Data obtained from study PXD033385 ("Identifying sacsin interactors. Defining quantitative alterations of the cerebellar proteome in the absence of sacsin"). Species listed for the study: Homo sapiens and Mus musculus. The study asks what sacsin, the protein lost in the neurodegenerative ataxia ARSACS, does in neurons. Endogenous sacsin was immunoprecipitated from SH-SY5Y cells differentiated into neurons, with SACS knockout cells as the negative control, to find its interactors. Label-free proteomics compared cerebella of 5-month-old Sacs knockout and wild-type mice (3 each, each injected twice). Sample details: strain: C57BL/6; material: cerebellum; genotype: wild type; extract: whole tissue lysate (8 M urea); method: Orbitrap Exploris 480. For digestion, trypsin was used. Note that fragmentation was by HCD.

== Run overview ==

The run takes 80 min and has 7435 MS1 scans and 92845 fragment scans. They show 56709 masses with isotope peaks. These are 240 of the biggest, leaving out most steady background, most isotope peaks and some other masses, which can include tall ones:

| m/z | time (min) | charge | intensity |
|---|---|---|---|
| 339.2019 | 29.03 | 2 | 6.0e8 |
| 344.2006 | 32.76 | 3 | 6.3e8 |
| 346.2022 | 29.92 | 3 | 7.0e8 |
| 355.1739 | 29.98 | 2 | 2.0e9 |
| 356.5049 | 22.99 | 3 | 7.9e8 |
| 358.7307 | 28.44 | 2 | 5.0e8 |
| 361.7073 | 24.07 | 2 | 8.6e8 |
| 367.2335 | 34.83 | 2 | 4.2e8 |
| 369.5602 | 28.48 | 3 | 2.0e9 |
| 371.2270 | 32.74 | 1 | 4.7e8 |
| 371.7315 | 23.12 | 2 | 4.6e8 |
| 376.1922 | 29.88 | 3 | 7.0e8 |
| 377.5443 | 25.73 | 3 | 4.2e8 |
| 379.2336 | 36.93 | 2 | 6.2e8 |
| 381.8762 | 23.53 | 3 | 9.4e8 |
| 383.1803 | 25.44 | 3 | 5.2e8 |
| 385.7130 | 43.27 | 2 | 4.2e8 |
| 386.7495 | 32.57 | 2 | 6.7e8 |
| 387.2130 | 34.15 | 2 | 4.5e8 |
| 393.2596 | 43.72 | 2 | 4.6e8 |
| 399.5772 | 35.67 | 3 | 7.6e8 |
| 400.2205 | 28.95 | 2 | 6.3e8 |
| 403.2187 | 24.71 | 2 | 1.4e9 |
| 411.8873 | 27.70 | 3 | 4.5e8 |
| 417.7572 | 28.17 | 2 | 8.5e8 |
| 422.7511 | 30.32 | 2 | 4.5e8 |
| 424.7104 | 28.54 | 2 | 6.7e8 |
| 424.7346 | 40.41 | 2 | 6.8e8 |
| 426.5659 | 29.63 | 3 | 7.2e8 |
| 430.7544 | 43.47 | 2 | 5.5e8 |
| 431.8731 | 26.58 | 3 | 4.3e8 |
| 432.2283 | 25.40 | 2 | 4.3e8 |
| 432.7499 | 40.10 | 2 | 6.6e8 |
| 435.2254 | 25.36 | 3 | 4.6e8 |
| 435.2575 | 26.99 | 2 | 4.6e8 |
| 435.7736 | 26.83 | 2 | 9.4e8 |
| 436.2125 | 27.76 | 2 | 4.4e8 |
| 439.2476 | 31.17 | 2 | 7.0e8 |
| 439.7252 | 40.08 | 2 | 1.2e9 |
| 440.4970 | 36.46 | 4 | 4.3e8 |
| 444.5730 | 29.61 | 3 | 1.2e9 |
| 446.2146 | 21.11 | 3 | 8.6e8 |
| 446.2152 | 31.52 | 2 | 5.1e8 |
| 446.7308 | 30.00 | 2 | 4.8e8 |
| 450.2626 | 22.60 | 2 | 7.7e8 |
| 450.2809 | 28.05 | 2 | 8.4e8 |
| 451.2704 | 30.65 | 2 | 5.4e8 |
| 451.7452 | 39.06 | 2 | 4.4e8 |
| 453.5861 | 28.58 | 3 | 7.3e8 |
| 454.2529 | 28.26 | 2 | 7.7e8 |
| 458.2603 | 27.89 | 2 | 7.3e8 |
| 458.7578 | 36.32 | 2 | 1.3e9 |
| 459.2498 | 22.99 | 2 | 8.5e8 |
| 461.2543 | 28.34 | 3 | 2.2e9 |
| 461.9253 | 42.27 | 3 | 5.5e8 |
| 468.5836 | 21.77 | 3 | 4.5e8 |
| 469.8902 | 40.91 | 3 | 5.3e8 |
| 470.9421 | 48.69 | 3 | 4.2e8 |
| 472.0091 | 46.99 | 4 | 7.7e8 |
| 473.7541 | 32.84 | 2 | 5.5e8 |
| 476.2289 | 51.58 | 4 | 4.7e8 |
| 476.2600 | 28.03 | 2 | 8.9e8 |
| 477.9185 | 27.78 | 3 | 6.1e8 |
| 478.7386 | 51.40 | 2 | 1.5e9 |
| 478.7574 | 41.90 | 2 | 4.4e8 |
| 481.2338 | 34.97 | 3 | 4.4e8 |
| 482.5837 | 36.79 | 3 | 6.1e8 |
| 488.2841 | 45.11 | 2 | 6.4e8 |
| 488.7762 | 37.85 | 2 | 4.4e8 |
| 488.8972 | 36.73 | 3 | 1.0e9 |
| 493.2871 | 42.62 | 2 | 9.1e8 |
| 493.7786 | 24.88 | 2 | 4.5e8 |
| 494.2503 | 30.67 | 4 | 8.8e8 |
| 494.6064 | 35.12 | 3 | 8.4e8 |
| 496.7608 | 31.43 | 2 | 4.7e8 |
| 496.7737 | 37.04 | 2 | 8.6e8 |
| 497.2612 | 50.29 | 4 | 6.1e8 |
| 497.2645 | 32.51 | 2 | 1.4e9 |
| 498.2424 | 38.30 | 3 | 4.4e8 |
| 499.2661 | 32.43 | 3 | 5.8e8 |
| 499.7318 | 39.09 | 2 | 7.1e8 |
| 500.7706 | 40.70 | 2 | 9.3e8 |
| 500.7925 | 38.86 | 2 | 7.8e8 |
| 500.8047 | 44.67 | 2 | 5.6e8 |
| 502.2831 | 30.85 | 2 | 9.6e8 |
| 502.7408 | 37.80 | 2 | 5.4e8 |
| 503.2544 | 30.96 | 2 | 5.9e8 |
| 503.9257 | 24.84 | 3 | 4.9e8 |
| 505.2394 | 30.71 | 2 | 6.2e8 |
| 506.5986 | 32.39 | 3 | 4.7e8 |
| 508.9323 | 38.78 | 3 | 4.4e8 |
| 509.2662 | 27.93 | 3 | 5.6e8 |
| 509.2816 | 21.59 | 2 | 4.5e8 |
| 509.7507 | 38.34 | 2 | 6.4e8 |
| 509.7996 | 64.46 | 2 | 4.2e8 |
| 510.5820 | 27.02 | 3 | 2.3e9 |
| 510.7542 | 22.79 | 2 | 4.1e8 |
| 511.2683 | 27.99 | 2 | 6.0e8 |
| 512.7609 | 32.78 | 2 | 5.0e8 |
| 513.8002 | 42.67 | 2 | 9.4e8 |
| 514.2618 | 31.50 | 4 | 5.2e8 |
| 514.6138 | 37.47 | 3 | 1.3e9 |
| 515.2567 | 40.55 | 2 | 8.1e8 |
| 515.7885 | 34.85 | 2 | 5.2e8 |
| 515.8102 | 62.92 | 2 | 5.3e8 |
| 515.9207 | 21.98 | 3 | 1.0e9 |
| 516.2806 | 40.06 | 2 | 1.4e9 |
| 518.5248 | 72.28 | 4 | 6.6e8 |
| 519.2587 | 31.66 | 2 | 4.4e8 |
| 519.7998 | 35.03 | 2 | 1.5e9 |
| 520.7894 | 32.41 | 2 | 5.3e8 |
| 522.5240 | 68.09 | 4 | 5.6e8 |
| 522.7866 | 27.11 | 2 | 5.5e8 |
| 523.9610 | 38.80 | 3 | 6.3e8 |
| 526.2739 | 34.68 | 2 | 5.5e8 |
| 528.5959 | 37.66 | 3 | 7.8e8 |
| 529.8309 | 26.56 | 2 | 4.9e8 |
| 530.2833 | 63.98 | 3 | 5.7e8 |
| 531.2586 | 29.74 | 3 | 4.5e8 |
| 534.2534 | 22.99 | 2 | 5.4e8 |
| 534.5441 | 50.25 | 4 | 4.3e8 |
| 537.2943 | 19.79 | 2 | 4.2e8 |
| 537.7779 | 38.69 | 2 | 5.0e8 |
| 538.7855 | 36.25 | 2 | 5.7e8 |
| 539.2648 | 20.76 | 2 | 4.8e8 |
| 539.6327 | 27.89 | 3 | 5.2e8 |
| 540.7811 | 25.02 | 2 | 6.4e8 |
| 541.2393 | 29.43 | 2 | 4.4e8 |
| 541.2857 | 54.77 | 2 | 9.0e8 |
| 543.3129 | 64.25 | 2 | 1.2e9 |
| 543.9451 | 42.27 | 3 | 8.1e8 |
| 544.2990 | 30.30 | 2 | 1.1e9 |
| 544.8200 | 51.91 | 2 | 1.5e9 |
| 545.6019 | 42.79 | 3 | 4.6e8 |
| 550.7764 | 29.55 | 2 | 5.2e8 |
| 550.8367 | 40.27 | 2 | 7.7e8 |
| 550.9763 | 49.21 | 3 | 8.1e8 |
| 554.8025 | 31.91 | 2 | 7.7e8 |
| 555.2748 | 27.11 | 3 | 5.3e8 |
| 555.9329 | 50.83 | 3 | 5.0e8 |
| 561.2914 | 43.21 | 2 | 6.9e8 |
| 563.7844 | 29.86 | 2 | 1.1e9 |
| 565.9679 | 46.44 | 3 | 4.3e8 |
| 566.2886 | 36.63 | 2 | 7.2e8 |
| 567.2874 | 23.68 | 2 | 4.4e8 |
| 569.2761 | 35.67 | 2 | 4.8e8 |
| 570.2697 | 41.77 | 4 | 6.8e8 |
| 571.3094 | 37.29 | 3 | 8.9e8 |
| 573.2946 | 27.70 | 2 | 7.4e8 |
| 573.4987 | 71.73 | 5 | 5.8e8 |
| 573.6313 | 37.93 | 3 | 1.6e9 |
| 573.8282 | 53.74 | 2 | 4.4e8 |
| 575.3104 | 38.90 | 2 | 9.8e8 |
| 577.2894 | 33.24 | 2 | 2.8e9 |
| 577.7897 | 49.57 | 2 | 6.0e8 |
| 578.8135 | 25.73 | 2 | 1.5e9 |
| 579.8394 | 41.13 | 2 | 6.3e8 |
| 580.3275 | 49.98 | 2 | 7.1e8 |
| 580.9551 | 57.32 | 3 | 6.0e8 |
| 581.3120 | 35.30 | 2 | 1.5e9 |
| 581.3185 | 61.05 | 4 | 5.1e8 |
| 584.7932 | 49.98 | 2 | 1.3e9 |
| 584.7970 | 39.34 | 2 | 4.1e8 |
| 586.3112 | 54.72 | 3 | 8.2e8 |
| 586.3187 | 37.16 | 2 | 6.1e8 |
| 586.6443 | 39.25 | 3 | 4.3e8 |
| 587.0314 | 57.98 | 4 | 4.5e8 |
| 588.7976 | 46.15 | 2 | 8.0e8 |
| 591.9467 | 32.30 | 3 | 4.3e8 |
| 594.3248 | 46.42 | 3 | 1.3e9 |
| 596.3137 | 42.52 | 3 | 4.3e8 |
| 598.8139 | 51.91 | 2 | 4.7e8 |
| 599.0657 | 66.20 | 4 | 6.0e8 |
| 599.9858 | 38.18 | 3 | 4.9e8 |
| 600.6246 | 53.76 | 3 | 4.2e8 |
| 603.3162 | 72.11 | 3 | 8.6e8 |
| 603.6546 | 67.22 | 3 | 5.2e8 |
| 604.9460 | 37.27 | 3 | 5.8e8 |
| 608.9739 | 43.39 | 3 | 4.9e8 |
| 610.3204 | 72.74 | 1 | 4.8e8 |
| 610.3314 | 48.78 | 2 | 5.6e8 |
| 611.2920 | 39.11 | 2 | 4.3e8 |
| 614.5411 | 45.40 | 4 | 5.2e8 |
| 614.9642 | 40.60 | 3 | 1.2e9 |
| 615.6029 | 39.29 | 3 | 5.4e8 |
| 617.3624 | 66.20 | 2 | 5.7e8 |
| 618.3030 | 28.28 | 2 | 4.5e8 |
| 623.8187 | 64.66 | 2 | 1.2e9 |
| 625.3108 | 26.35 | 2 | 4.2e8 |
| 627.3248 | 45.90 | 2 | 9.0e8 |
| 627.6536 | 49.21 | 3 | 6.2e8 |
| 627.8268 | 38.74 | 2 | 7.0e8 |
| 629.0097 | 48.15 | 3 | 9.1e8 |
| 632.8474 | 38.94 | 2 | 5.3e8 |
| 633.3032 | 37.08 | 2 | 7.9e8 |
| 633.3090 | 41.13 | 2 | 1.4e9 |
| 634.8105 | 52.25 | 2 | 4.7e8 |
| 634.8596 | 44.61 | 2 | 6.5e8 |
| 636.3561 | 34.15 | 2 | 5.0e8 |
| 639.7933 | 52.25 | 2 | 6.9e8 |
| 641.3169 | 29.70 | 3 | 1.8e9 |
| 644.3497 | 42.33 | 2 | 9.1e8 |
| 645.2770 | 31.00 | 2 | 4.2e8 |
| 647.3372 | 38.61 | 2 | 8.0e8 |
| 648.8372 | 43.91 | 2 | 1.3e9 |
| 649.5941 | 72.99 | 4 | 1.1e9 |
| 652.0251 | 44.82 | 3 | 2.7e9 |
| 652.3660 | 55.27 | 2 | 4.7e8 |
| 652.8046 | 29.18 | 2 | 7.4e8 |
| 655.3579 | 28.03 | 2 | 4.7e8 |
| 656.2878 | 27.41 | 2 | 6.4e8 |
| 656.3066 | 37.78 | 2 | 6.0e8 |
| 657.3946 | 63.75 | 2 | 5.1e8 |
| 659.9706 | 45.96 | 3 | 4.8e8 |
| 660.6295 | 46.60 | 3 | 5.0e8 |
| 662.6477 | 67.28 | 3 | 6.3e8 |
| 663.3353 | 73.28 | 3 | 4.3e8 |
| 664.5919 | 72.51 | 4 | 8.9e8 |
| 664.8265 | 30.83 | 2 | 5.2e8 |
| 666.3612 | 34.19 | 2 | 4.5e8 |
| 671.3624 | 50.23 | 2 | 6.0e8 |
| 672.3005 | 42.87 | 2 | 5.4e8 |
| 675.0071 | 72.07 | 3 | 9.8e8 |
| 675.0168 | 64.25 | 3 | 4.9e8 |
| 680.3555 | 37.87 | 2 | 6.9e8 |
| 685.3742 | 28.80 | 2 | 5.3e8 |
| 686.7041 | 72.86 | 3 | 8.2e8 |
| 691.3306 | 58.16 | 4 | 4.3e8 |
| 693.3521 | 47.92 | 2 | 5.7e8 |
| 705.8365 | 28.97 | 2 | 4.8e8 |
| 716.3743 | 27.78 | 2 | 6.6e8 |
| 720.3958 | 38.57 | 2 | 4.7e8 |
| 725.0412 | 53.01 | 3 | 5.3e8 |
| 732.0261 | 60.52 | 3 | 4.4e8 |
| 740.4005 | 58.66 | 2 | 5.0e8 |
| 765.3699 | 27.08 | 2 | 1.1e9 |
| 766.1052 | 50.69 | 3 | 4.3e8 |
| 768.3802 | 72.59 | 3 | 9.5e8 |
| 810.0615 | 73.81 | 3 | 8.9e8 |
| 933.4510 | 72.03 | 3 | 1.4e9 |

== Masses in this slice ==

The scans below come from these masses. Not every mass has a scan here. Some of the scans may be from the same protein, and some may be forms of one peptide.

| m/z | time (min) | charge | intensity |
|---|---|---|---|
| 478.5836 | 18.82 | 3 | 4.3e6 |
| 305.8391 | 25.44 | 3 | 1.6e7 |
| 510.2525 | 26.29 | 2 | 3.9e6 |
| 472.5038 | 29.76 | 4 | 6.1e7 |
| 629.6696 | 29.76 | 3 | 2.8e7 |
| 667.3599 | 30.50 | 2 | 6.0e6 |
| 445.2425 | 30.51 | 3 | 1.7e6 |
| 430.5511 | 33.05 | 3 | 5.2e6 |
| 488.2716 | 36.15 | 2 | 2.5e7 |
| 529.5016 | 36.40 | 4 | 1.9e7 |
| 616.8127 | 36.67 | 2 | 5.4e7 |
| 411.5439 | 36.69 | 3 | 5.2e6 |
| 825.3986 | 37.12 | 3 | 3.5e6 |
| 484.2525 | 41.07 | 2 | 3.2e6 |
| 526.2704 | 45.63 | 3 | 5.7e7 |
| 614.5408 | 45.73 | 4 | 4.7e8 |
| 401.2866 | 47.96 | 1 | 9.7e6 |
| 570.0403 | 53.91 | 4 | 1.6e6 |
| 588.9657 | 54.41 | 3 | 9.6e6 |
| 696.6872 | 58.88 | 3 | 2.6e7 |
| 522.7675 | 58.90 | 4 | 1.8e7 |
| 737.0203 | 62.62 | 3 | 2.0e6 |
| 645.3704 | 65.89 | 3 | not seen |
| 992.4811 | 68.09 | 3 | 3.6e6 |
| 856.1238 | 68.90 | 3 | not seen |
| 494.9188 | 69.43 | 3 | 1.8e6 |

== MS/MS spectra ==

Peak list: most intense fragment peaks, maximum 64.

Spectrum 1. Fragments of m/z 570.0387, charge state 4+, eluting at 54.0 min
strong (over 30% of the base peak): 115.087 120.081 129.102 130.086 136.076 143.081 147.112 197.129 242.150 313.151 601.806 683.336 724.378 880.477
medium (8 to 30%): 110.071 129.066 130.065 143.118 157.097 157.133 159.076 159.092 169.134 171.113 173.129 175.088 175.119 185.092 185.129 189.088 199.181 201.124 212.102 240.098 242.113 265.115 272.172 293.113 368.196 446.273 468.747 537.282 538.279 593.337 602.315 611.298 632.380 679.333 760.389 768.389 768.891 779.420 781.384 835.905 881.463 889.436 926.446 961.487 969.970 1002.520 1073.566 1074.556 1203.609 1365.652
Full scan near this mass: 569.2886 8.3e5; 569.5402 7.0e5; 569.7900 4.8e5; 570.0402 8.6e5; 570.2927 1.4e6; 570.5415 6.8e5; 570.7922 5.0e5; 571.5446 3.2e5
Sequence: AAVPSGASTGIYEALELRDNDK
Certainty: almost certain
Could also be: none
Source protein: Alpha-enolase (Eno1, P17182)
Labelled peaks: {"147.112": "y1", "760.389": "y6", "889.436": "y7", "1002.520": "y8", "1073.566": "y9", "537.282": "y9^2+", "601.806": "y10^2+", "1365.652": "y11", "683.336": "y11^2+", "768.389": "y13^2+", "926.446": "y17^2+", "969.970": "y18^2+", "679.333": "y19^3+", "143.081": "b2", "242.150": "b3", "129.102": "y1-H2O", "130.086": "y1-NH3", "781.384": "b10-H2O", "115.087": "a2", "242.113": "internal PSG", "313.151": "internal PSGA", "136.076": "Y immonium", "768.891": "y13^2+ M+1"}

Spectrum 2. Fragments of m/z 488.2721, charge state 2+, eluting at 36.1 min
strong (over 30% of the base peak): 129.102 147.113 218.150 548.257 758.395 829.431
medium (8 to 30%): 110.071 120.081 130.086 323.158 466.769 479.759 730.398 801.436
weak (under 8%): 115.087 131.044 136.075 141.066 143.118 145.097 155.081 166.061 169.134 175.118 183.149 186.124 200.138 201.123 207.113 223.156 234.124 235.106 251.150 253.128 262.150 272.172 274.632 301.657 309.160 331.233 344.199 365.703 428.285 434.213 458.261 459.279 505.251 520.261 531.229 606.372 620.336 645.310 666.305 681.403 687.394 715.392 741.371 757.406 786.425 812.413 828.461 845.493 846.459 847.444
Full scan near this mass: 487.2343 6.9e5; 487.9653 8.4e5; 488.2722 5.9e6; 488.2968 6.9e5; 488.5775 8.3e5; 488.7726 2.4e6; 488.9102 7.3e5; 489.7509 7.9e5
Sequence: (+43.01)-SFRNPLAK
Certainty: highly likely
Could also be: none
Source protein: Alpha-enolase (Eno1, P17182)
Labelled peaks: {"147.113": "y1", "218.150": "y2", "331.233": "y3", "428.285": "y4", "845.493": "y7", "131.044": "b1", "434.213": "b3", "548.257": "b4", "274.632": "b4^2+", "645.310": "b5", "323.158": "b5^2+", "758.395": "b6", "829.431": "b7", "129.102": "y1-H2O", "130.086": "y1-NH3", "200.138": "y2-H2O", "201.123": "y2-NH3", "681.403": "y6-NH3", "531.229": "b4-NH3", "741.371": "b6-NH3", "520.261": "a4", "730.398": "a6", "801.436": "a7", "479.759": "precursor-NH3^2+", "120.081": "F immonium"}

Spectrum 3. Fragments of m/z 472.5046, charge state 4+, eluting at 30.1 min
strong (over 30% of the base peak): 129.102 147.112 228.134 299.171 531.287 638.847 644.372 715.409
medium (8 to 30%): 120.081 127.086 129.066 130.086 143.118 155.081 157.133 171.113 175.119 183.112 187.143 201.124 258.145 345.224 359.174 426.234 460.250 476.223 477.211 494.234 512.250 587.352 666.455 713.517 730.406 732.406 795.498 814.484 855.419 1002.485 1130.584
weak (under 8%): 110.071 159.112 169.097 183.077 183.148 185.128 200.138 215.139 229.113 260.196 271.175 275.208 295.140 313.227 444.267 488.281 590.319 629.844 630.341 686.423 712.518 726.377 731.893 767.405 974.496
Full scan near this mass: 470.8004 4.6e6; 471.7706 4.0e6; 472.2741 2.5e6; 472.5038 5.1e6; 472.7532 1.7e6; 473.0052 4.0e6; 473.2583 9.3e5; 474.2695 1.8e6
Sequence: QAGPASVPLRTEEEFKK
Certainty: highly likely
Could also be: none
Source protein: Protein disulfide-isomerase A3 (Pdia3, P27773)
Labelled peaks: {"147.112": "y1", "275.208": "y2", "590.319": "y9^2+", "638.847": "y10^2+", "426.234": "y10^3+", "731.893": "y12^2+", "767.405": "y13^2+", "512.250": "b6", "129.102": "y1-H2O", "130.086": "y1-NH3", "629.844": "y10-H2O^2+", "630.341": "y10-NH3^2+", "183.077": "b2-NH3", "494.234": "b6-H2O", "531.287": "b11-NH3^2+", "258.145": "internal ASV", "726.377": "internal PLRTEE", "120.081": "F immonium"}
Another precursor seems to contribute: GAVAIADAVR [z=2] - b2 129.066, y1 175.119, b3 228.134, b4 299.171, y3 345.224, y4 460.250, y6 644.372, y7 715.409

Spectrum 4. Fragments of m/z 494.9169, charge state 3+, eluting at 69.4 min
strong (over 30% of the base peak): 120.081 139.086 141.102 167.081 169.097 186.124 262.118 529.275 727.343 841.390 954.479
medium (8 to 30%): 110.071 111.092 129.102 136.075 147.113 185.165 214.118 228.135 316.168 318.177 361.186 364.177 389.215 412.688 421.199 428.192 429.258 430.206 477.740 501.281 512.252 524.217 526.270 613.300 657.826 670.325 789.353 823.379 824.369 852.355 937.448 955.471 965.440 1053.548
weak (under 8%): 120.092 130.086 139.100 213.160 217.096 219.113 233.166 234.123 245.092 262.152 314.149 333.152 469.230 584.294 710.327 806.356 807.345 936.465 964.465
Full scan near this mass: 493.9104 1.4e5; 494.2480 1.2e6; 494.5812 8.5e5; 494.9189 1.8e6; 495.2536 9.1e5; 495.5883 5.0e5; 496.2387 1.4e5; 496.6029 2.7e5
Sequence: PAFNVINGGSHAGNK
Certainty: almost certain
Could also be: none
Source protein: Alpha-enolase (Eno1, P17182) (or a close relative)
Labelled peaks: {"147.113": "y1", "318.177": "y3", "389.215": "y4", "526.270": "y5", "613.300": "y6", "670.325": "y7", "727.343": "y8", "364.177": "y8^2+", "841.390": "y9", "421.199": "y9^2+", "954.479": "y10", "477.740": "y10^2+", "1053.548": "y11", "584.294": "y12^2+", "657.826": "y13^2+", "169.097": "b2", "316.168": "b3", "430.206": "b4", "529.275": "b5", "129.102": "y1-H2O", "130.086": "y1-NH3", "710.327": "y8-NH3", "823.379": "y9-H2O", "824.369": "y9-NH3", "412.688": "y9-NH3^2+", "936.465": "y10-H2O", "937.448": "y10-NH3", "469.230": "y10-NH3^2+", "512.252": "b5-NH3", "141.102": "a2", "501.281": "a5", "185.165": "internal VI-CO", "186.124": "internal NV-CO", "213.160": "internal VI", "214.118": "internal NV", "219.113": "internal AF", "228.135": "internal IN", "234.123": "internal FN-CO", "262.118": "internal FN", "361.186": "internal FNV", "110.071": "H immonium", "120.081": "F immonium"}

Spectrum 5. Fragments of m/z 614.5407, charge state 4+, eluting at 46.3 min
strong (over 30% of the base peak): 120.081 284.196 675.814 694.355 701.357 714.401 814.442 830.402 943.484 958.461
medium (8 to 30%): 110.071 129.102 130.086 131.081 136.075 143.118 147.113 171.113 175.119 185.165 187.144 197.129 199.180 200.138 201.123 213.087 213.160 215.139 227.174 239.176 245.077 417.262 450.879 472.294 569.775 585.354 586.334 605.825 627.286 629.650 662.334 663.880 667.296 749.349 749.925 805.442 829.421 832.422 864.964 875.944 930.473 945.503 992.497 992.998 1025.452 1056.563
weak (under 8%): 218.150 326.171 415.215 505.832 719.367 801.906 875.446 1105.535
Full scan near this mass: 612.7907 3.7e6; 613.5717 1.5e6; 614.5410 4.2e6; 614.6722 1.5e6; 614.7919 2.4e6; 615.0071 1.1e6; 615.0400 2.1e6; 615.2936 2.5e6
Sequence: LRFPAEDEFPDLSSHNNHMAK
Certainty: more likely than not
Could also be: none
Source protein: Creatine kinase B-type (Ckb, Q04447), if the peptide is right
Labelled peaks: {"147.113": "y1", "218.150": "y2", "1025.452": "y9", "569.775": "y10^2+", "627.286": "y11^2+", "675.814": "y12^2+", "450.879": "y12^3+", "749.349": "y13^2+", "417.262": "b3", "585.354": "b5", "714.401": "b6", "829.421": "b7", "415.215": "b7^2+", "958.461": "b8", "1105.535": "b9", "129.102": "y1-H2O", "130.086": "y1-NH3", "200.138": "y2-H2O", "201.123": "y2-NH3", "667.296": "y12-NH3^2+", "930.473": "a8", "326.171": "internal PDL", "110.071": "H immonium", "120.081": "F immonium"}

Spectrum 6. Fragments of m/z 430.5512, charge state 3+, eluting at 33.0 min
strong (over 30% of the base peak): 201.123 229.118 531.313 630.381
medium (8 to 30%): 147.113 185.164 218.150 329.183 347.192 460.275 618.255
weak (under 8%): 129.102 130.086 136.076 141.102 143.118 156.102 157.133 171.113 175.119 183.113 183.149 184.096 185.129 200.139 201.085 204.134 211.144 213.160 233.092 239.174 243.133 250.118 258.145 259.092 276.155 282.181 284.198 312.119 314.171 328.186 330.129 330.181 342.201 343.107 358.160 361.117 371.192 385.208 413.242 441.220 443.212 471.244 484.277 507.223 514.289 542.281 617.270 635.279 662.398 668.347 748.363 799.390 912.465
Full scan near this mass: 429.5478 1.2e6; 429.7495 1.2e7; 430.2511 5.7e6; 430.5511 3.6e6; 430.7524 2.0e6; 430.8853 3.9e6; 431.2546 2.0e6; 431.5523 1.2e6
Sequence: LVEEAIQC(+57.02)AEK
Certainty: almost certain
Could also be: none
Source protein: Enoyl-CoA hydratase, mitochondrial (Echs1, Q8BH95)
Labelled peaks: {"147.113": "y1", "276.155": "y2", "347.192": "y3", "507.223": "y4", "635.279": "y5", "748.363": "y6", "213.160": "b2", "342.201": "b3", "471.244": "b4", "542.281": "b5", "129.102": "y1-H2O", "130.086": "y1-NH3", "258.145": "y2-H2O", "329.183": "y3-H2O", "617.270": "y5-H2O", "618.255": "y5-NH3", "185.164": "a2", "514.289": "a5"}

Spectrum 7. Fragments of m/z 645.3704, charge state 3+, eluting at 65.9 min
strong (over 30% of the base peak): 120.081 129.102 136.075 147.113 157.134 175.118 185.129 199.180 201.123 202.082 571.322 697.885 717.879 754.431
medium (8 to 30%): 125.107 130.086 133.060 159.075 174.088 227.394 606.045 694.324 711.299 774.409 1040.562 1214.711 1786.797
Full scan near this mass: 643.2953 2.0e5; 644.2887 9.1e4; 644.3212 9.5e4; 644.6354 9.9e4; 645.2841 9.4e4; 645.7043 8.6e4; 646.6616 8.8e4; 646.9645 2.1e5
Sequence: unassigned

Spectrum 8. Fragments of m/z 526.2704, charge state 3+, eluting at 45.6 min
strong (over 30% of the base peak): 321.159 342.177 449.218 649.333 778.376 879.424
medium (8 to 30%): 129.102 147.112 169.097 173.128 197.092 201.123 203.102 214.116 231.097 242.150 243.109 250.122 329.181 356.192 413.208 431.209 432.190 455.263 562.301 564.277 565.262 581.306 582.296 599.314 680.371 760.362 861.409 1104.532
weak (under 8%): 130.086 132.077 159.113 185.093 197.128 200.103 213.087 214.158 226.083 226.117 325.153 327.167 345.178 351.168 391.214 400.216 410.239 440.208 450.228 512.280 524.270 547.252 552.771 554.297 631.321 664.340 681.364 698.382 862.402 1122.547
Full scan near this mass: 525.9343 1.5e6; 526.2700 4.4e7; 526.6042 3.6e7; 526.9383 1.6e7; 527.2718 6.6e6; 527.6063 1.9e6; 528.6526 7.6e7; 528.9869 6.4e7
Sequence: VNQIGSVTESIQACK
Certainty: about even
Could also be: VNQIGSVTESLQACK (about even)
Source protein: Alpha-enolase (Eno1, P17182) (or a close relative)
Labelled peaks, taking the likeliest candidate: {"147.112": "y1", "250.122": "y2", "321.159": "y3", "449.218": "y4", "562.301": "y5", "649.333": "y6", "778.376": "y7", "879.424": "y8", "1122.547": "y11", "214.116": "b2", "342.177": "b3", "455.263": "b4", "512.280": "b5", "599.314": "b6", "698.382": "b7", "129.102": "y1-H2O", "130.086": "y1-NH3", "432.190": "y4-NH3", "631.321": "y6-H2O", "760.362": "y7-H2O", "861.409": "y8-H2O", "862.402": "y8-NH3", "431.209": "y8-H2O^2+", "1104.532": "y11-H2O", "552.771": "y11-H2O^2+", "197.092": "b2-NH3", "325.153": "b3-NH3", "581.306": "b6-H2O", "680.371": "b7-H2O", "173.128": "internal VT-CO", "200.103": "internal QA", "201.123": "internal VT", "203.102": "internal TE-CO", "213.087": "internal TE-H2O", "231.097": "internal TE", "242.150": "internal QI", "243.109": "internal NQ", "329.181": "internal SIQ", "345.178": "internal GSVT", "356.192": "internal NQI", "400.216": "internal SIQA"}

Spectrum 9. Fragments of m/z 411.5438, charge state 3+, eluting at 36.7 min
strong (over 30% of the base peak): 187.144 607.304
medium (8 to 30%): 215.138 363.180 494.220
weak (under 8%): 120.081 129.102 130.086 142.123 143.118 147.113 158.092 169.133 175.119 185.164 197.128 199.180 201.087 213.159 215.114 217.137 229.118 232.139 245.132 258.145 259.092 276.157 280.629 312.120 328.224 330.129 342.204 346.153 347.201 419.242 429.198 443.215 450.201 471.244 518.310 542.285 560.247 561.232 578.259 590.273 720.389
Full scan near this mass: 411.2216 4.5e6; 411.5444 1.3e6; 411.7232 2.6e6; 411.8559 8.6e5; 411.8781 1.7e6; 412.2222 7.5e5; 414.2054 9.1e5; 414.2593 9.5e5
Compared with scan 6, the neutral mass is about 57.02 Da lighter. Shared peaks include that scan's b2, b3, b4, b5, y1 and y2. Moved by the same mass: that scan's y4 to 450.201, y5 to 578.259.
Sequence: LVEEAIQCAEK
Certainty: highly likely
Could also be: none
Source protein: Enoyl-CoA hydratase, mitochondrial (Echs1, Q8BH95)
Labelled peaks: {"147.113": "y1", "276.157": "y2", "450.201": "y4", "578.259": "y5", "213.159": "b2", "342.204": "b3", "471.244": "b4", "542.285": "b5", "129.102": "y1-H2O", "130.086": "y1-NH3", "258.145": "y2-H2O", "560.247": "y5-H2O", "561.232": "y5-NH3", "280.629": "y5-H2O^2+", "185.164": "a2"}

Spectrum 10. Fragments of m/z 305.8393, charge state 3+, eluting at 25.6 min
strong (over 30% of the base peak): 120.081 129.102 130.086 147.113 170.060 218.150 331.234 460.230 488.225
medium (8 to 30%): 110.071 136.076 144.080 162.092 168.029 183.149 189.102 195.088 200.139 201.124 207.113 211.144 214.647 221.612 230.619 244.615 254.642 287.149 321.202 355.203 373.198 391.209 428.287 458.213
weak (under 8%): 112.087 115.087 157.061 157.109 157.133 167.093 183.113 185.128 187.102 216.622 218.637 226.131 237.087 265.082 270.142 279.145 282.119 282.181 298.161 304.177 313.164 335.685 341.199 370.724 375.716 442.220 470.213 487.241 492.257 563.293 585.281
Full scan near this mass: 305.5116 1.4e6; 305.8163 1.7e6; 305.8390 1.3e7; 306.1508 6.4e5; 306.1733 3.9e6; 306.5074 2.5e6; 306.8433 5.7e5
Relative to scan 2, this peptide measures about 60.03 Da lighter. Recurring here: that scan's y1, y2, y3 and y4. Moved by the same mass, divided by the ion's charge: scan 2's b4 to 488.225, b4^2+ to 244.615, b5 to 585.281.
Sequence: SFRN(-17.03)PLAK
Certainty: highly likely
Could also be: none
Source protein: Alpha-enolase (Eno1, P17182)
Labelled peaks: {"147.113": "y1", "218.150": "y2", "331.234": "y3", "428.287": "y4", "214.647": "y4^2+", "391.209": "b3", "488.225": "b4", "244.615": "b4^2+", "585.281": "b5", "129.102": "y1-H2O", "130.086": "y1-NH3", "200.139": "y2-H2O", "201.124": "y2-NH3", "254.642": "y5-NH3^2+", "373.198": "b3-H2O", "187.102": "b3-H2O^2+", "470.213": "b4-H2O", "207.113": "a2", "460.230": "a4", "157.133": "internal LA-CO", "183.149": "internal PL-CO", "185.128": "internal LA", "211.144": "internal PL", "282.181": "internal PLA", "304.177": "internal FR", "112.087": "R-NH3 immonium", "120.081": "F immonium"}

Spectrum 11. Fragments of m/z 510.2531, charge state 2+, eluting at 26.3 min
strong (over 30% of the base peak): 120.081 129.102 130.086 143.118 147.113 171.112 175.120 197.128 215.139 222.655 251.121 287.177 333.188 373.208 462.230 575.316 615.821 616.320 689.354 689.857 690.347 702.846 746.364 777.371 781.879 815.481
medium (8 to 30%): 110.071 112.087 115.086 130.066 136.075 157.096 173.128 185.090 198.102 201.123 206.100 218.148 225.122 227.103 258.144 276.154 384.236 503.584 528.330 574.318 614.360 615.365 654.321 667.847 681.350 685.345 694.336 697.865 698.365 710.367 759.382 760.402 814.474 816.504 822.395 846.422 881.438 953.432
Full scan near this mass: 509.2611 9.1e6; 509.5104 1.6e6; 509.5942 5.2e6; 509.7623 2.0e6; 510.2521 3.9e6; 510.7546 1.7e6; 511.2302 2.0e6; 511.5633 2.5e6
Sequence: ELSDLESAR
Certainty: highly likely
Could also be: none
Source protein: Multifunctional protein CAD (Cad, B2RQC6)
Labelled peaks: {"175.120": "y1", "333.188": "y3", "462.230": "y4", "575.316": "y5", "690.347": "y6", "777.371": "y7", "225.122": "b2-H2O", "215.139": "a2", "112.087": "R-NH3 immonium"}

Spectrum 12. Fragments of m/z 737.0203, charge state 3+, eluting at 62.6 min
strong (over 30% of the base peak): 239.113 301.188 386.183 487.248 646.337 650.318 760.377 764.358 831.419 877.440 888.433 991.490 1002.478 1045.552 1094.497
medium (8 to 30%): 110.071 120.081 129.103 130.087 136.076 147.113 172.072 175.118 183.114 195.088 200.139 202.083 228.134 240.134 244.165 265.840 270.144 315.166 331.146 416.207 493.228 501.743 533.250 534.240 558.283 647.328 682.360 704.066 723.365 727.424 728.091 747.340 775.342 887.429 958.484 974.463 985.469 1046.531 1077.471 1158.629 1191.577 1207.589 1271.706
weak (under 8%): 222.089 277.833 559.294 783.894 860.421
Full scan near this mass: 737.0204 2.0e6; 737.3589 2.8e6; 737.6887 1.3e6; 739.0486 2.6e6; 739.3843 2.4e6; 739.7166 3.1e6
Sequence: THFFLNAGNLCNLNYGEGPK
Certainty: almost certain
Could also be: none
Source protein: Sorting and assembly machinery component 50 homolog (Samm50, Q8BGH2)
Labelled peaks: {"147.113": "y1", "244.165": "y2", "301.188": "y3", "487.248": "y5", "650.318": "y6", "764.358": "y7", "877.440": "y8", "991.490": "y9", "1094.497": "y10", "1207.589": "y11", "239.113": "b2", "386.183": "b3", "533.250": "b4", "646.337": "b5", "760.377": "b6", "831.419": "b7", "416.207": "b7^2+", "888.433": "b8", "1002.478": "b9", "501.743": "b9^2+", "558.283": "b10^2+", "723.365": "b13^2+", "129.103": "y1-H2O", "130.087": "y1-NH3", "747.340": "y7-NH3", "860.421": "y8-NH3", "974.463": "y9-NH3", "1077.471": "y10-NH3", "985.469": "b9-NH3", "493.228": "b9-NH3^2+", "172.072": "internal GN", "200.139": "internal LN-CO", "228.134": "internal LN", "331.146": "internal NLC", "110.071": "H immonium", "120.081": "F immonium", "136.076": "Y immonium"}

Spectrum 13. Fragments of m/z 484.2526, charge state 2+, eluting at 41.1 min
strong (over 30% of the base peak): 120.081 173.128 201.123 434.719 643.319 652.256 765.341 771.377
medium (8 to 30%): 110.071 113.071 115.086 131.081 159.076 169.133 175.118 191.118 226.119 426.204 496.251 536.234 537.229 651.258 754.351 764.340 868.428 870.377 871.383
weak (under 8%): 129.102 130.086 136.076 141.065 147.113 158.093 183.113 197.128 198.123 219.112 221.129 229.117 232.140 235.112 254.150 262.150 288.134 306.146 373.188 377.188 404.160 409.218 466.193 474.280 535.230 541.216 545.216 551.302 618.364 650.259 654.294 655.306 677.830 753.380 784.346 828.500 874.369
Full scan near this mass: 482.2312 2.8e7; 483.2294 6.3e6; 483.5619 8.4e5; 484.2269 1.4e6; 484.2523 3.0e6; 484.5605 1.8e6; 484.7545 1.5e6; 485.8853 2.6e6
Sequence: VPQFSFSR
Certainty: almost certain
Could also be: none
Source protein: Multifunctional protein CAD (Cad, B2RQC6)
Labelled peaks: {"175.118": "y1", "262.150": "y2", "409.218": "y3", "496.251": "y4", "643.319": "y5", "771.377": "y6", "868.428": "y7", "434.719": "y7^2+", "197.128": "b2", "158.093": "y1-NH3", "754.351": "y6-NH3", "377.188": "y6-H2O^2+", "426.204": "y7-NH3^2+", "169.133": "a2", "373.188": "internal PQF", "120.081": "F immonium"}

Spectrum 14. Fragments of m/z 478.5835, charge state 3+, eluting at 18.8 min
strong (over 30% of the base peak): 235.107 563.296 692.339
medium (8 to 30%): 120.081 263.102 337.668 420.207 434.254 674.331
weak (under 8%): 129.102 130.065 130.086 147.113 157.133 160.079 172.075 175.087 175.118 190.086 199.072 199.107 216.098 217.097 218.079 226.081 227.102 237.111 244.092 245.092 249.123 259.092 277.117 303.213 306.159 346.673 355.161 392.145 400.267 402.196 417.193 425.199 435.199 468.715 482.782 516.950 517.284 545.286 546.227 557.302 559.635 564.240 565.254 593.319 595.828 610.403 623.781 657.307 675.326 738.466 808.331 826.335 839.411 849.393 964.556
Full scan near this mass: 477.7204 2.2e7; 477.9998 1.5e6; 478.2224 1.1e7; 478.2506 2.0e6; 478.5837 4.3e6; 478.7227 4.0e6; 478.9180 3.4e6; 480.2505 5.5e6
Sequence: NEPEPEQPIPRK
Certainty: highly likely
Could also be: none
Source protein: Serine/threonine-protein kinase BRSK2 (Brsk2, Q69Z98)
Labelled peaks: {"147.113": "y1", "303.213": "y2", "400.267": "y3", "610.403": "y5", "738.466": "y6", "434.254": "y7^2+", "964.556": "y8", "482.782": "y8^2+", "595.828": "y10^2+", "244.092": "b2", "129.102": "y1-H2O", "130.086": "y1-NH3", "226.081": "b2-H2O", "216.098": "a2"}

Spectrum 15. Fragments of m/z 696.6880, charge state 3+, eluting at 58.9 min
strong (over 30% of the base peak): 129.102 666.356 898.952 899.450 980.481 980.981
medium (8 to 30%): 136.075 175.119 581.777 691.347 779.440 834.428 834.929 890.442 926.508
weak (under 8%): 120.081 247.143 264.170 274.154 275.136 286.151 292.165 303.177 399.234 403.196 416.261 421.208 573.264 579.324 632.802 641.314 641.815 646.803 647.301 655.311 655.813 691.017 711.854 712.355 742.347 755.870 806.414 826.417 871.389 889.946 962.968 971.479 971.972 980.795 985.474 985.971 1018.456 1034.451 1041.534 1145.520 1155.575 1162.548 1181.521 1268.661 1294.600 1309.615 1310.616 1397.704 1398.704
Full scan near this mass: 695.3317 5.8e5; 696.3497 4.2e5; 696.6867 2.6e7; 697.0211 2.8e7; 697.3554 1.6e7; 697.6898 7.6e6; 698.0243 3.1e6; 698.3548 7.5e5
Sequence: KYEGGRELNDFISYLQR
Certainty: almost certain
Could also be: none
Source protein: Protein disulfide-isomerase A3 (Pdia3, P27773)
Labelled peaks: {"175.119": "y1", "303.177": "y2", "416.261": "y3", "579.324": "y4", "666.356": "y5", "779.440": "y6", "926.508": "y7", "1041.534": "y8", "1155.575": "y9", "1268.661": "y10", "1397.704": "y11", "834.428": "y14^2+", "898.952": "y15^2+", "980.481": "y16^2+", "292.165": "b2", "421.208": "b3", "691.347": "b6", "1162.548": "b10", "581.777": "b10^2+", "1309.615": "b11", "655.311": "b11^2+", "711.854": "b12^2+", "286.151": "y2-NH3", "399.234": "y3-NH3", "889.946": "y15-H2O^2+", "890.442": "y15-NH3^2+", "971.479": "y16-H2O^2+", "971.972": "y16-NH3^2+", "274.154": "b2-H2O", "275.136": "b2-NH3", "403.196": "b3-H2O", "1145.520": "b10-NH3", "573.264": "b10-NH3^2+", "646.803": "b11-NH3^2+", "264.170": "a2", "691.017": "precursor-NH3^3+", "120.081": "F immonium", "136.075": "Y immonium", "647.301": "b11-NH3^2+ M+1", "655.813": "b11^2+ M+1", "712.355": "b12^2+ M+1", "834.929": "y14^2+ M+1", "899.450": "y15^2+ M+1", "980.981": "y16^2+ M+1", "1310.616": "b11 M+1", "1398.704": "y11 M+1"}

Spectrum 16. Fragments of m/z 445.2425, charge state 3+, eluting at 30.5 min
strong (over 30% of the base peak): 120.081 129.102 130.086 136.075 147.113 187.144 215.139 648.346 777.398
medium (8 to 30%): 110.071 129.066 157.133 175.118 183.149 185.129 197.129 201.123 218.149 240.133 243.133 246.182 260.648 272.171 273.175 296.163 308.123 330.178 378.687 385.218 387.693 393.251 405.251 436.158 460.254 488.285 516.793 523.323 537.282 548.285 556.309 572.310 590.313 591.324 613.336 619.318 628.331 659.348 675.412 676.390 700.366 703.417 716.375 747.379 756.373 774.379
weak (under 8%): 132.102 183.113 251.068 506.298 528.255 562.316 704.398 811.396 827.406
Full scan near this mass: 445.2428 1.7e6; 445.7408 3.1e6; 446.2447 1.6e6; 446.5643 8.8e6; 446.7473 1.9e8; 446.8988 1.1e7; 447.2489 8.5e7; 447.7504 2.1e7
Sequence: KYITQSGYFVK
Certainty: almost certain
Could also be: none
Source protein: ADP-ribosylhydrolase ARH1 (Adprh, P54923)
Labelled peaks: {"147.113": "y1", "246.182": "y2", "393.251": "y3", "197.129": "y3^2+", "556.309": "y4", "613.336": "y5", "700.366": "y6", "405.251": "b3", "506.298": "b4", "129.102": "y1-H2O", "130.086": "y1-NH3", "811.396": "y7-NH3", "488.285": "b4-H2O", "308.123": "internal SGY", "120.081": "F immonium", "136.075": "Y immonium"}

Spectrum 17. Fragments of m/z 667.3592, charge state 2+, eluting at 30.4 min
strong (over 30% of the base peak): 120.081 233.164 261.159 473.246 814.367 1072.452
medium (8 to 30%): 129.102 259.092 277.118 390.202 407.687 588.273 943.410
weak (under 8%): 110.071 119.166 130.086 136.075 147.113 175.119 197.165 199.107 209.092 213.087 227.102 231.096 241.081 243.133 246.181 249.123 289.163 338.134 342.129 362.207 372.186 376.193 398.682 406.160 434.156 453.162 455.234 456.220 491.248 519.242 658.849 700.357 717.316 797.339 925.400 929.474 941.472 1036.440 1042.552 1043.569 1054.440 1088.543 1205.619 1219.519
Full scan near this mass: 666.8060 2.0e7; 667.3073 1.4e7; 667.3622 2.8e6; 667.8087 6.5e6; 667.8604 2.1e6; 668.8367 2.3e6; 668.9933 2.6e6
Same neutral mass as scan 16, in a different charge state and at about the same time. Shared peaks include that scan's y1, y2 and y6.
Sequence: KYITQSGYFVK
Certainty: highly likely
Could also be: none
Source protein: ADP-ribosylhydrolase ARH1 (Adprh, P54923)
Labelled peaks: {"147.113": "y1", "246.181": "y2", "700.357": "y6", "929.474": "y8", "1042.552": "y9", "1205.619": "y10", "941.472": "b8", "1088.543": "b9", "129.102": "y1-H2O", "130.086": "y1-NH3", "658.849": "precursor-NH3^2+", "120.081": "F immonium", "136.075": "Y immonium"}
Another precursor seems to contribute: LFEEPEDPSNR [z=2] - y1 175.119, b2 261.159, y2 289.163, y3 376.193, b3 390.202, y4 473.246, b4 519.242, y5 588.273, y6 717.316, y7 814.367, y8 943.410, y9 1072.452, y10 1219.519

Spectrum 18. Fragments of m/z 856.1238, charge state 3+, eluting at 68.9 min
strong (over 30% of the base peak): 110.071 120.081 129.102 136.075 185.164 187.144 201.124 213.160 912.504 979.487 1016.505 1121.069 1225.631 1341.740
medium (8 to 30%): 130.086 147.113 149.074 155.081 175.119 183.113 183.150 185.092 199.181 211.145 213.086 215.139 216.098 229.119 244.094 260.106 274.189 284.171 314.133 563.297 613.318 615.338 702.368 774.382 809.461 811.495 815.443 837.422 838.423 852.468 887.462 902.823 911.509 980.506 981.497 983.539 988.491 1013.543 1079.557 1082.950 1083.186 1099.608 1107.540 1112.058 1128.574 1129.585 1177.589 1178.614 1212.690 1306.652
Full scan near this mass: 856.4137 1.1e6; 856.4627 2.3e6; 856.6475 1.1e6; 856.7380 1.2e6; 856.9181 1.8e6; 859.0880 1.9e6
Sequence: VLIPERYIDLEPDTPLSPEELK
Certainty: almost certain
Could also be: none
Source protein: Pleckstrin homology domain-containing family A member 6 (Plekha6, Q7TQG1)
Labelled peaks: {"147.113": "y1", "615.338": "y5", "702.368": "y6", "815.443": "y7", "912.504": "y8", "1013.543": "y9", "1128.574": "y10", "1225.631": "y11", "613.318": "y11^2+", "1121.069": "y19^2+", "213.160": "b2", "1099.608": "b9", "1212.690": "b10", "1341.740": "b11", "129.102": "y1-H2O", "130.086": "y1-NH3", "1112.058": "y19-H2O^2+", "185.164": "a2", "314.133": "internal PDT", "774.382": "internal PERYID", "136.075": "Y immonium", "1129.585": "y10 M+1"}

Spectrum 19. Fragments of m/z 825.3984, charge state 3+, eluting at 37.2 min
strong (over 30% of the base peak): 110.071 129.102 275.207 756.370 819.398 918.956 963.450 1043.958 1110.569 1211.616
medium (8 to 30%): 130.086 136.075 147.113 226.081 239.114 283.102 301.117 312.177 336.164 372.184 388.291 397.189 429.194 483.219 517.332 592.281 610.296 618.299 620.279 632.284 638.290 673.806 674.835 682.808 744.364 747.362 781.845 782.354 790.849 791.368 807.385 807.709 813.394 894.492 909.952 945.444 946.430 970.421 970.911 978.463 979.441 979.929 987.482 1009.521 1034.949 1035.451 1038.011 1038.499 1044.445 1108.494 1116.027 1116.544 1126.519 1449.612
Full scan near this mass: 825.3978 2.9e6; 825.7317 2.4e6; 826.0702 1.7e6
Sequence: ENGVTHPIDYHTTDYVDEIKK
Certainty: almost certain
Could also be: none
Source protein: Synaptic vesicle membrane protein VAT-1 homolog (Vat1, Q62465)
Labelled peaks: {"147.113": "y1", "275.207": "y2", "388.291": "y3", "517.332": "y4", "894.492": "y7", "1009.521": "y8", "1110.569": "y9", "1211.616": "y10", "674.835": "y11^2+", "756.370": "y12^2+", "918.956": "y15^2+", "987.482": "y16^2+", "1038.011": "y17^2+", "301.117": "b3", "638.290": "b6", "963.450": "b9", "1126.519": "b10", "632.284": "b11^2+", "682.808": "b12^2+", "790.849": "b14^2+", "979.441": "b17^2+", "1043.958": "b18^2+", "129.102": "y1-H2O", "130.086": "y1-NH3", "747.362": "y12-H2O^2+", "909.952": "y15-H2O^2+", "978.463": "y16-H2O^2+", "226.081": "b2-H2O", "283.102": "b3-H2O", "483.219": "b5-H2O", "620.279": "b6-H2O", "945.444": "b9-H2O", "946.430": "b9-NH3", "1108.494": "b10-H2O", "673.806": "b12-H2O^2+", "781.845": "b14-H2O^2+", "970.421": "b17-H2O^2+", "970.911": "b17-NH3^2+", "1034.949": "b18-H2O^2+", "1035.451": "b18-NH3^2+", "610.296": "a6", "819.398": "precursor-H2O^3+", "239.114": "internal TH", "336.164": "internal THP", "110.071": "H immonium", "136.075": "Y immonium", "782.354": "b14-H2O^2+ M+1"}

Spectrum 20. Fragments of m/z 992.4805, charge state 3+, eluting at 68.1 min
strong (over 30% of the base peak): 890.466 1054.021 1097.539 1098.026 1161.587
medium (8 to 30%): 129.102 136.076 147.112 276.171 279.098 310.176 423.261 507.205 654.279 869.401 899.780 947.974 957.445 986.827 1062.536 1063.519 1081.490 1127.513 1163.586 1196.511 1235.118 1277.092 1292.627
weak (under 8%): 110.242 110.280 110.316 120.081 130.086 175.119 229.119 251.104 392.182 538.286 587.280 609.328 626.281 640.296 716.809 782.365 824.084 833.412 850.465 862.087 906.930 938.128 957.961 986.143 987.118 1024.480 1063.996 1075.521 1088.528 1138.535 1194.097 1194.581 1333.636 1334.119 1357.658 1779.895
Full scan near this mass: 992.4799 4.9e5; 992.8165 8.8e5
Sequence: YDLDFKSPDDPSRYITPDQLADLYK
Certainty: almost certain
Could also be: none
Source protein: Alpha-enolase (Eno1, P17182)
Labelled peaks: {"147.112": "y1", "310.176": "y2", "423.261": "y3", "538.286": "y4", "609.328": "y5", "850.465": "y7", "1062.536": "y9", "1163.586": "y10", "1779.895": "y15", "890.466": "y15^2+", "947.974": "y16^2+", "1054.021": "y18^2+", "1097.539": "y19^2+", "1161.587": "y20^2+", "1235.118": "y21^2+", "1292.627": "y22^2+", "862.087": "y22^3+", "899.780": "y23^3+", "938.128": "y24^3+", "279.098": "b2", "392.182": "b3", "507.205": "b4", "654.279": "b5", "782.365": "b6", "869.401": "b7", "1081.490": "b9", "1196.511": "b10", "906.930": "b15^2+", "957.445": "b16^2+", "1127.513": "b19^2+", "1277.092": "b22^2+", "1333.636": "b23^2+", "129.102": "y1-H2O", "130.086": "y1-NH3", "833.412": "y14-NH3^2+", "1088.528": "y19-H2O^2+", "251.104": "a2", "626.281": "a5", "229.119": "internal DL", "276.171": "internal FK", "640.296": "internal PDQLAD", "120.081": "F immonium", "136.076": "Y immonium"}

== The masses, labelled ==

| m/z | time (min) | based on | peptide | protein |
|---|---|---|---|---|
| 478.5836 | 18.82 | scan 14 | NEPEPEQPIPRK | Brsk2 |
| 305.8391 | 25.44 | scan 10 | SFRN(-17.03)PLAK | Eno1 |
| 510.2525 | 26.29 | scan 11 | ELSDLESAR | Cad |
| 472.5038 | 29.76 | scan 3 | QAGPASVPLRTEEEFKK | Pdia3 |
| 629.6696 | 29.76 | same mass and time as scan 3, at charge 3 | QAGPASVPLRTEEEFKK | Pdia3 |
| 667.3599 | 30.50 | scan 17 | KYITQSGYFVK | Adprh |
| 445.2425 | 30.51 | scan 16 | KYITQSGYFVK | Adprh |
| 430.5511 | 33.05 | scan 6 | LVEEAIQC(+57.02)AEK | Echs1 |
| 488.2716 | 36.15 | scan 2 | (+43.01)-SFRNPLAK | Eno1 |
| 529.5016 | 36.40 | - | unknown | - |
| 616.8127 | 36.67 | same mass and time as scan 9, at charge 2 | LVEEAIQCAEK | Echs1 |
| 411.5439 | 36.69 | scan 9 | LVEEAIQCAEK | Echs1 |
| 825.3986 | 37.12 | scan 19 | ENGVTHPIDYHTTDYVDEIKK | Vat1 |
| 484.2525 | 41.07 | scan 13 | VPQFSFSR | Cad |
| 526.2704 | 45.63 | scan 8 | VNQIGSVTESIQACK (I or L uncertain) | Eno1 (or a close relative) |
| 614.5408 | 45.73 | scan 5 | LRFPAEDEFPDLSSHNNHMAK (uncertain) | Ckb, if the peptide is right |
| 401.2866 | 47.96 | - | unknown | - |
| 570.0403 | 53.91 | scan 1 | AAVPSGASTGIYEALELRDNDK | Eno1 |
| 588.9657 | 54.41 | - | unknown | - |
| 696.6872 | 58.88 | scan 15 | KYEGGRELNDFISYLQR | Pdia3 |
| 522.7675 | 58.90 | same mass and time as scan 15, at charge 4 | KYEGGRELNDFISYLQR | Pdia3 |
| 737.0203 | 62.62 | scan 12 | THFFLNAGNLCNLNYGEGPK | Samm50 |
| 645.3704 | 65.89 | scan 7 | unknown | - |
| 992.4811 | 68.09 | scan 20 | YDLDFKSPDDPSRYITPDQLADLYK | Eno1 |
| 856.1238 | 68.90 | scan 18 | VLIPERYIDLEPDTPLSPEELK | Plekha6 |
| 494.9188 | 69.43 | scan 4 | PAFNVINGGSHAGNK | Eno1 (or a close relative) |

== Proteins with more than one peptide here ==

- Scans 1, 2, 4, 8, 10 and 20: 5 peptides of Alpha-enolase (Eno1, P17182). These scans cover residues 33-54, 148-162, 257-281, 344-358 and 427-434 of its 434 residues. 2 of the peptides could also come from a close relative.
- Scans 3 and 15: 2 peptides of Protein disulfide-isomerase A3 (Pdia3, P27773). These scans cover residues 131-147 and 466-482 of its 505 residues.
- Scans 11 and 13: 2 peptides of Multifunctional protein CAD (Cad, B2RQC6). These scans cover residues 1067-1075 and 1263-1270 of its 2225 residues.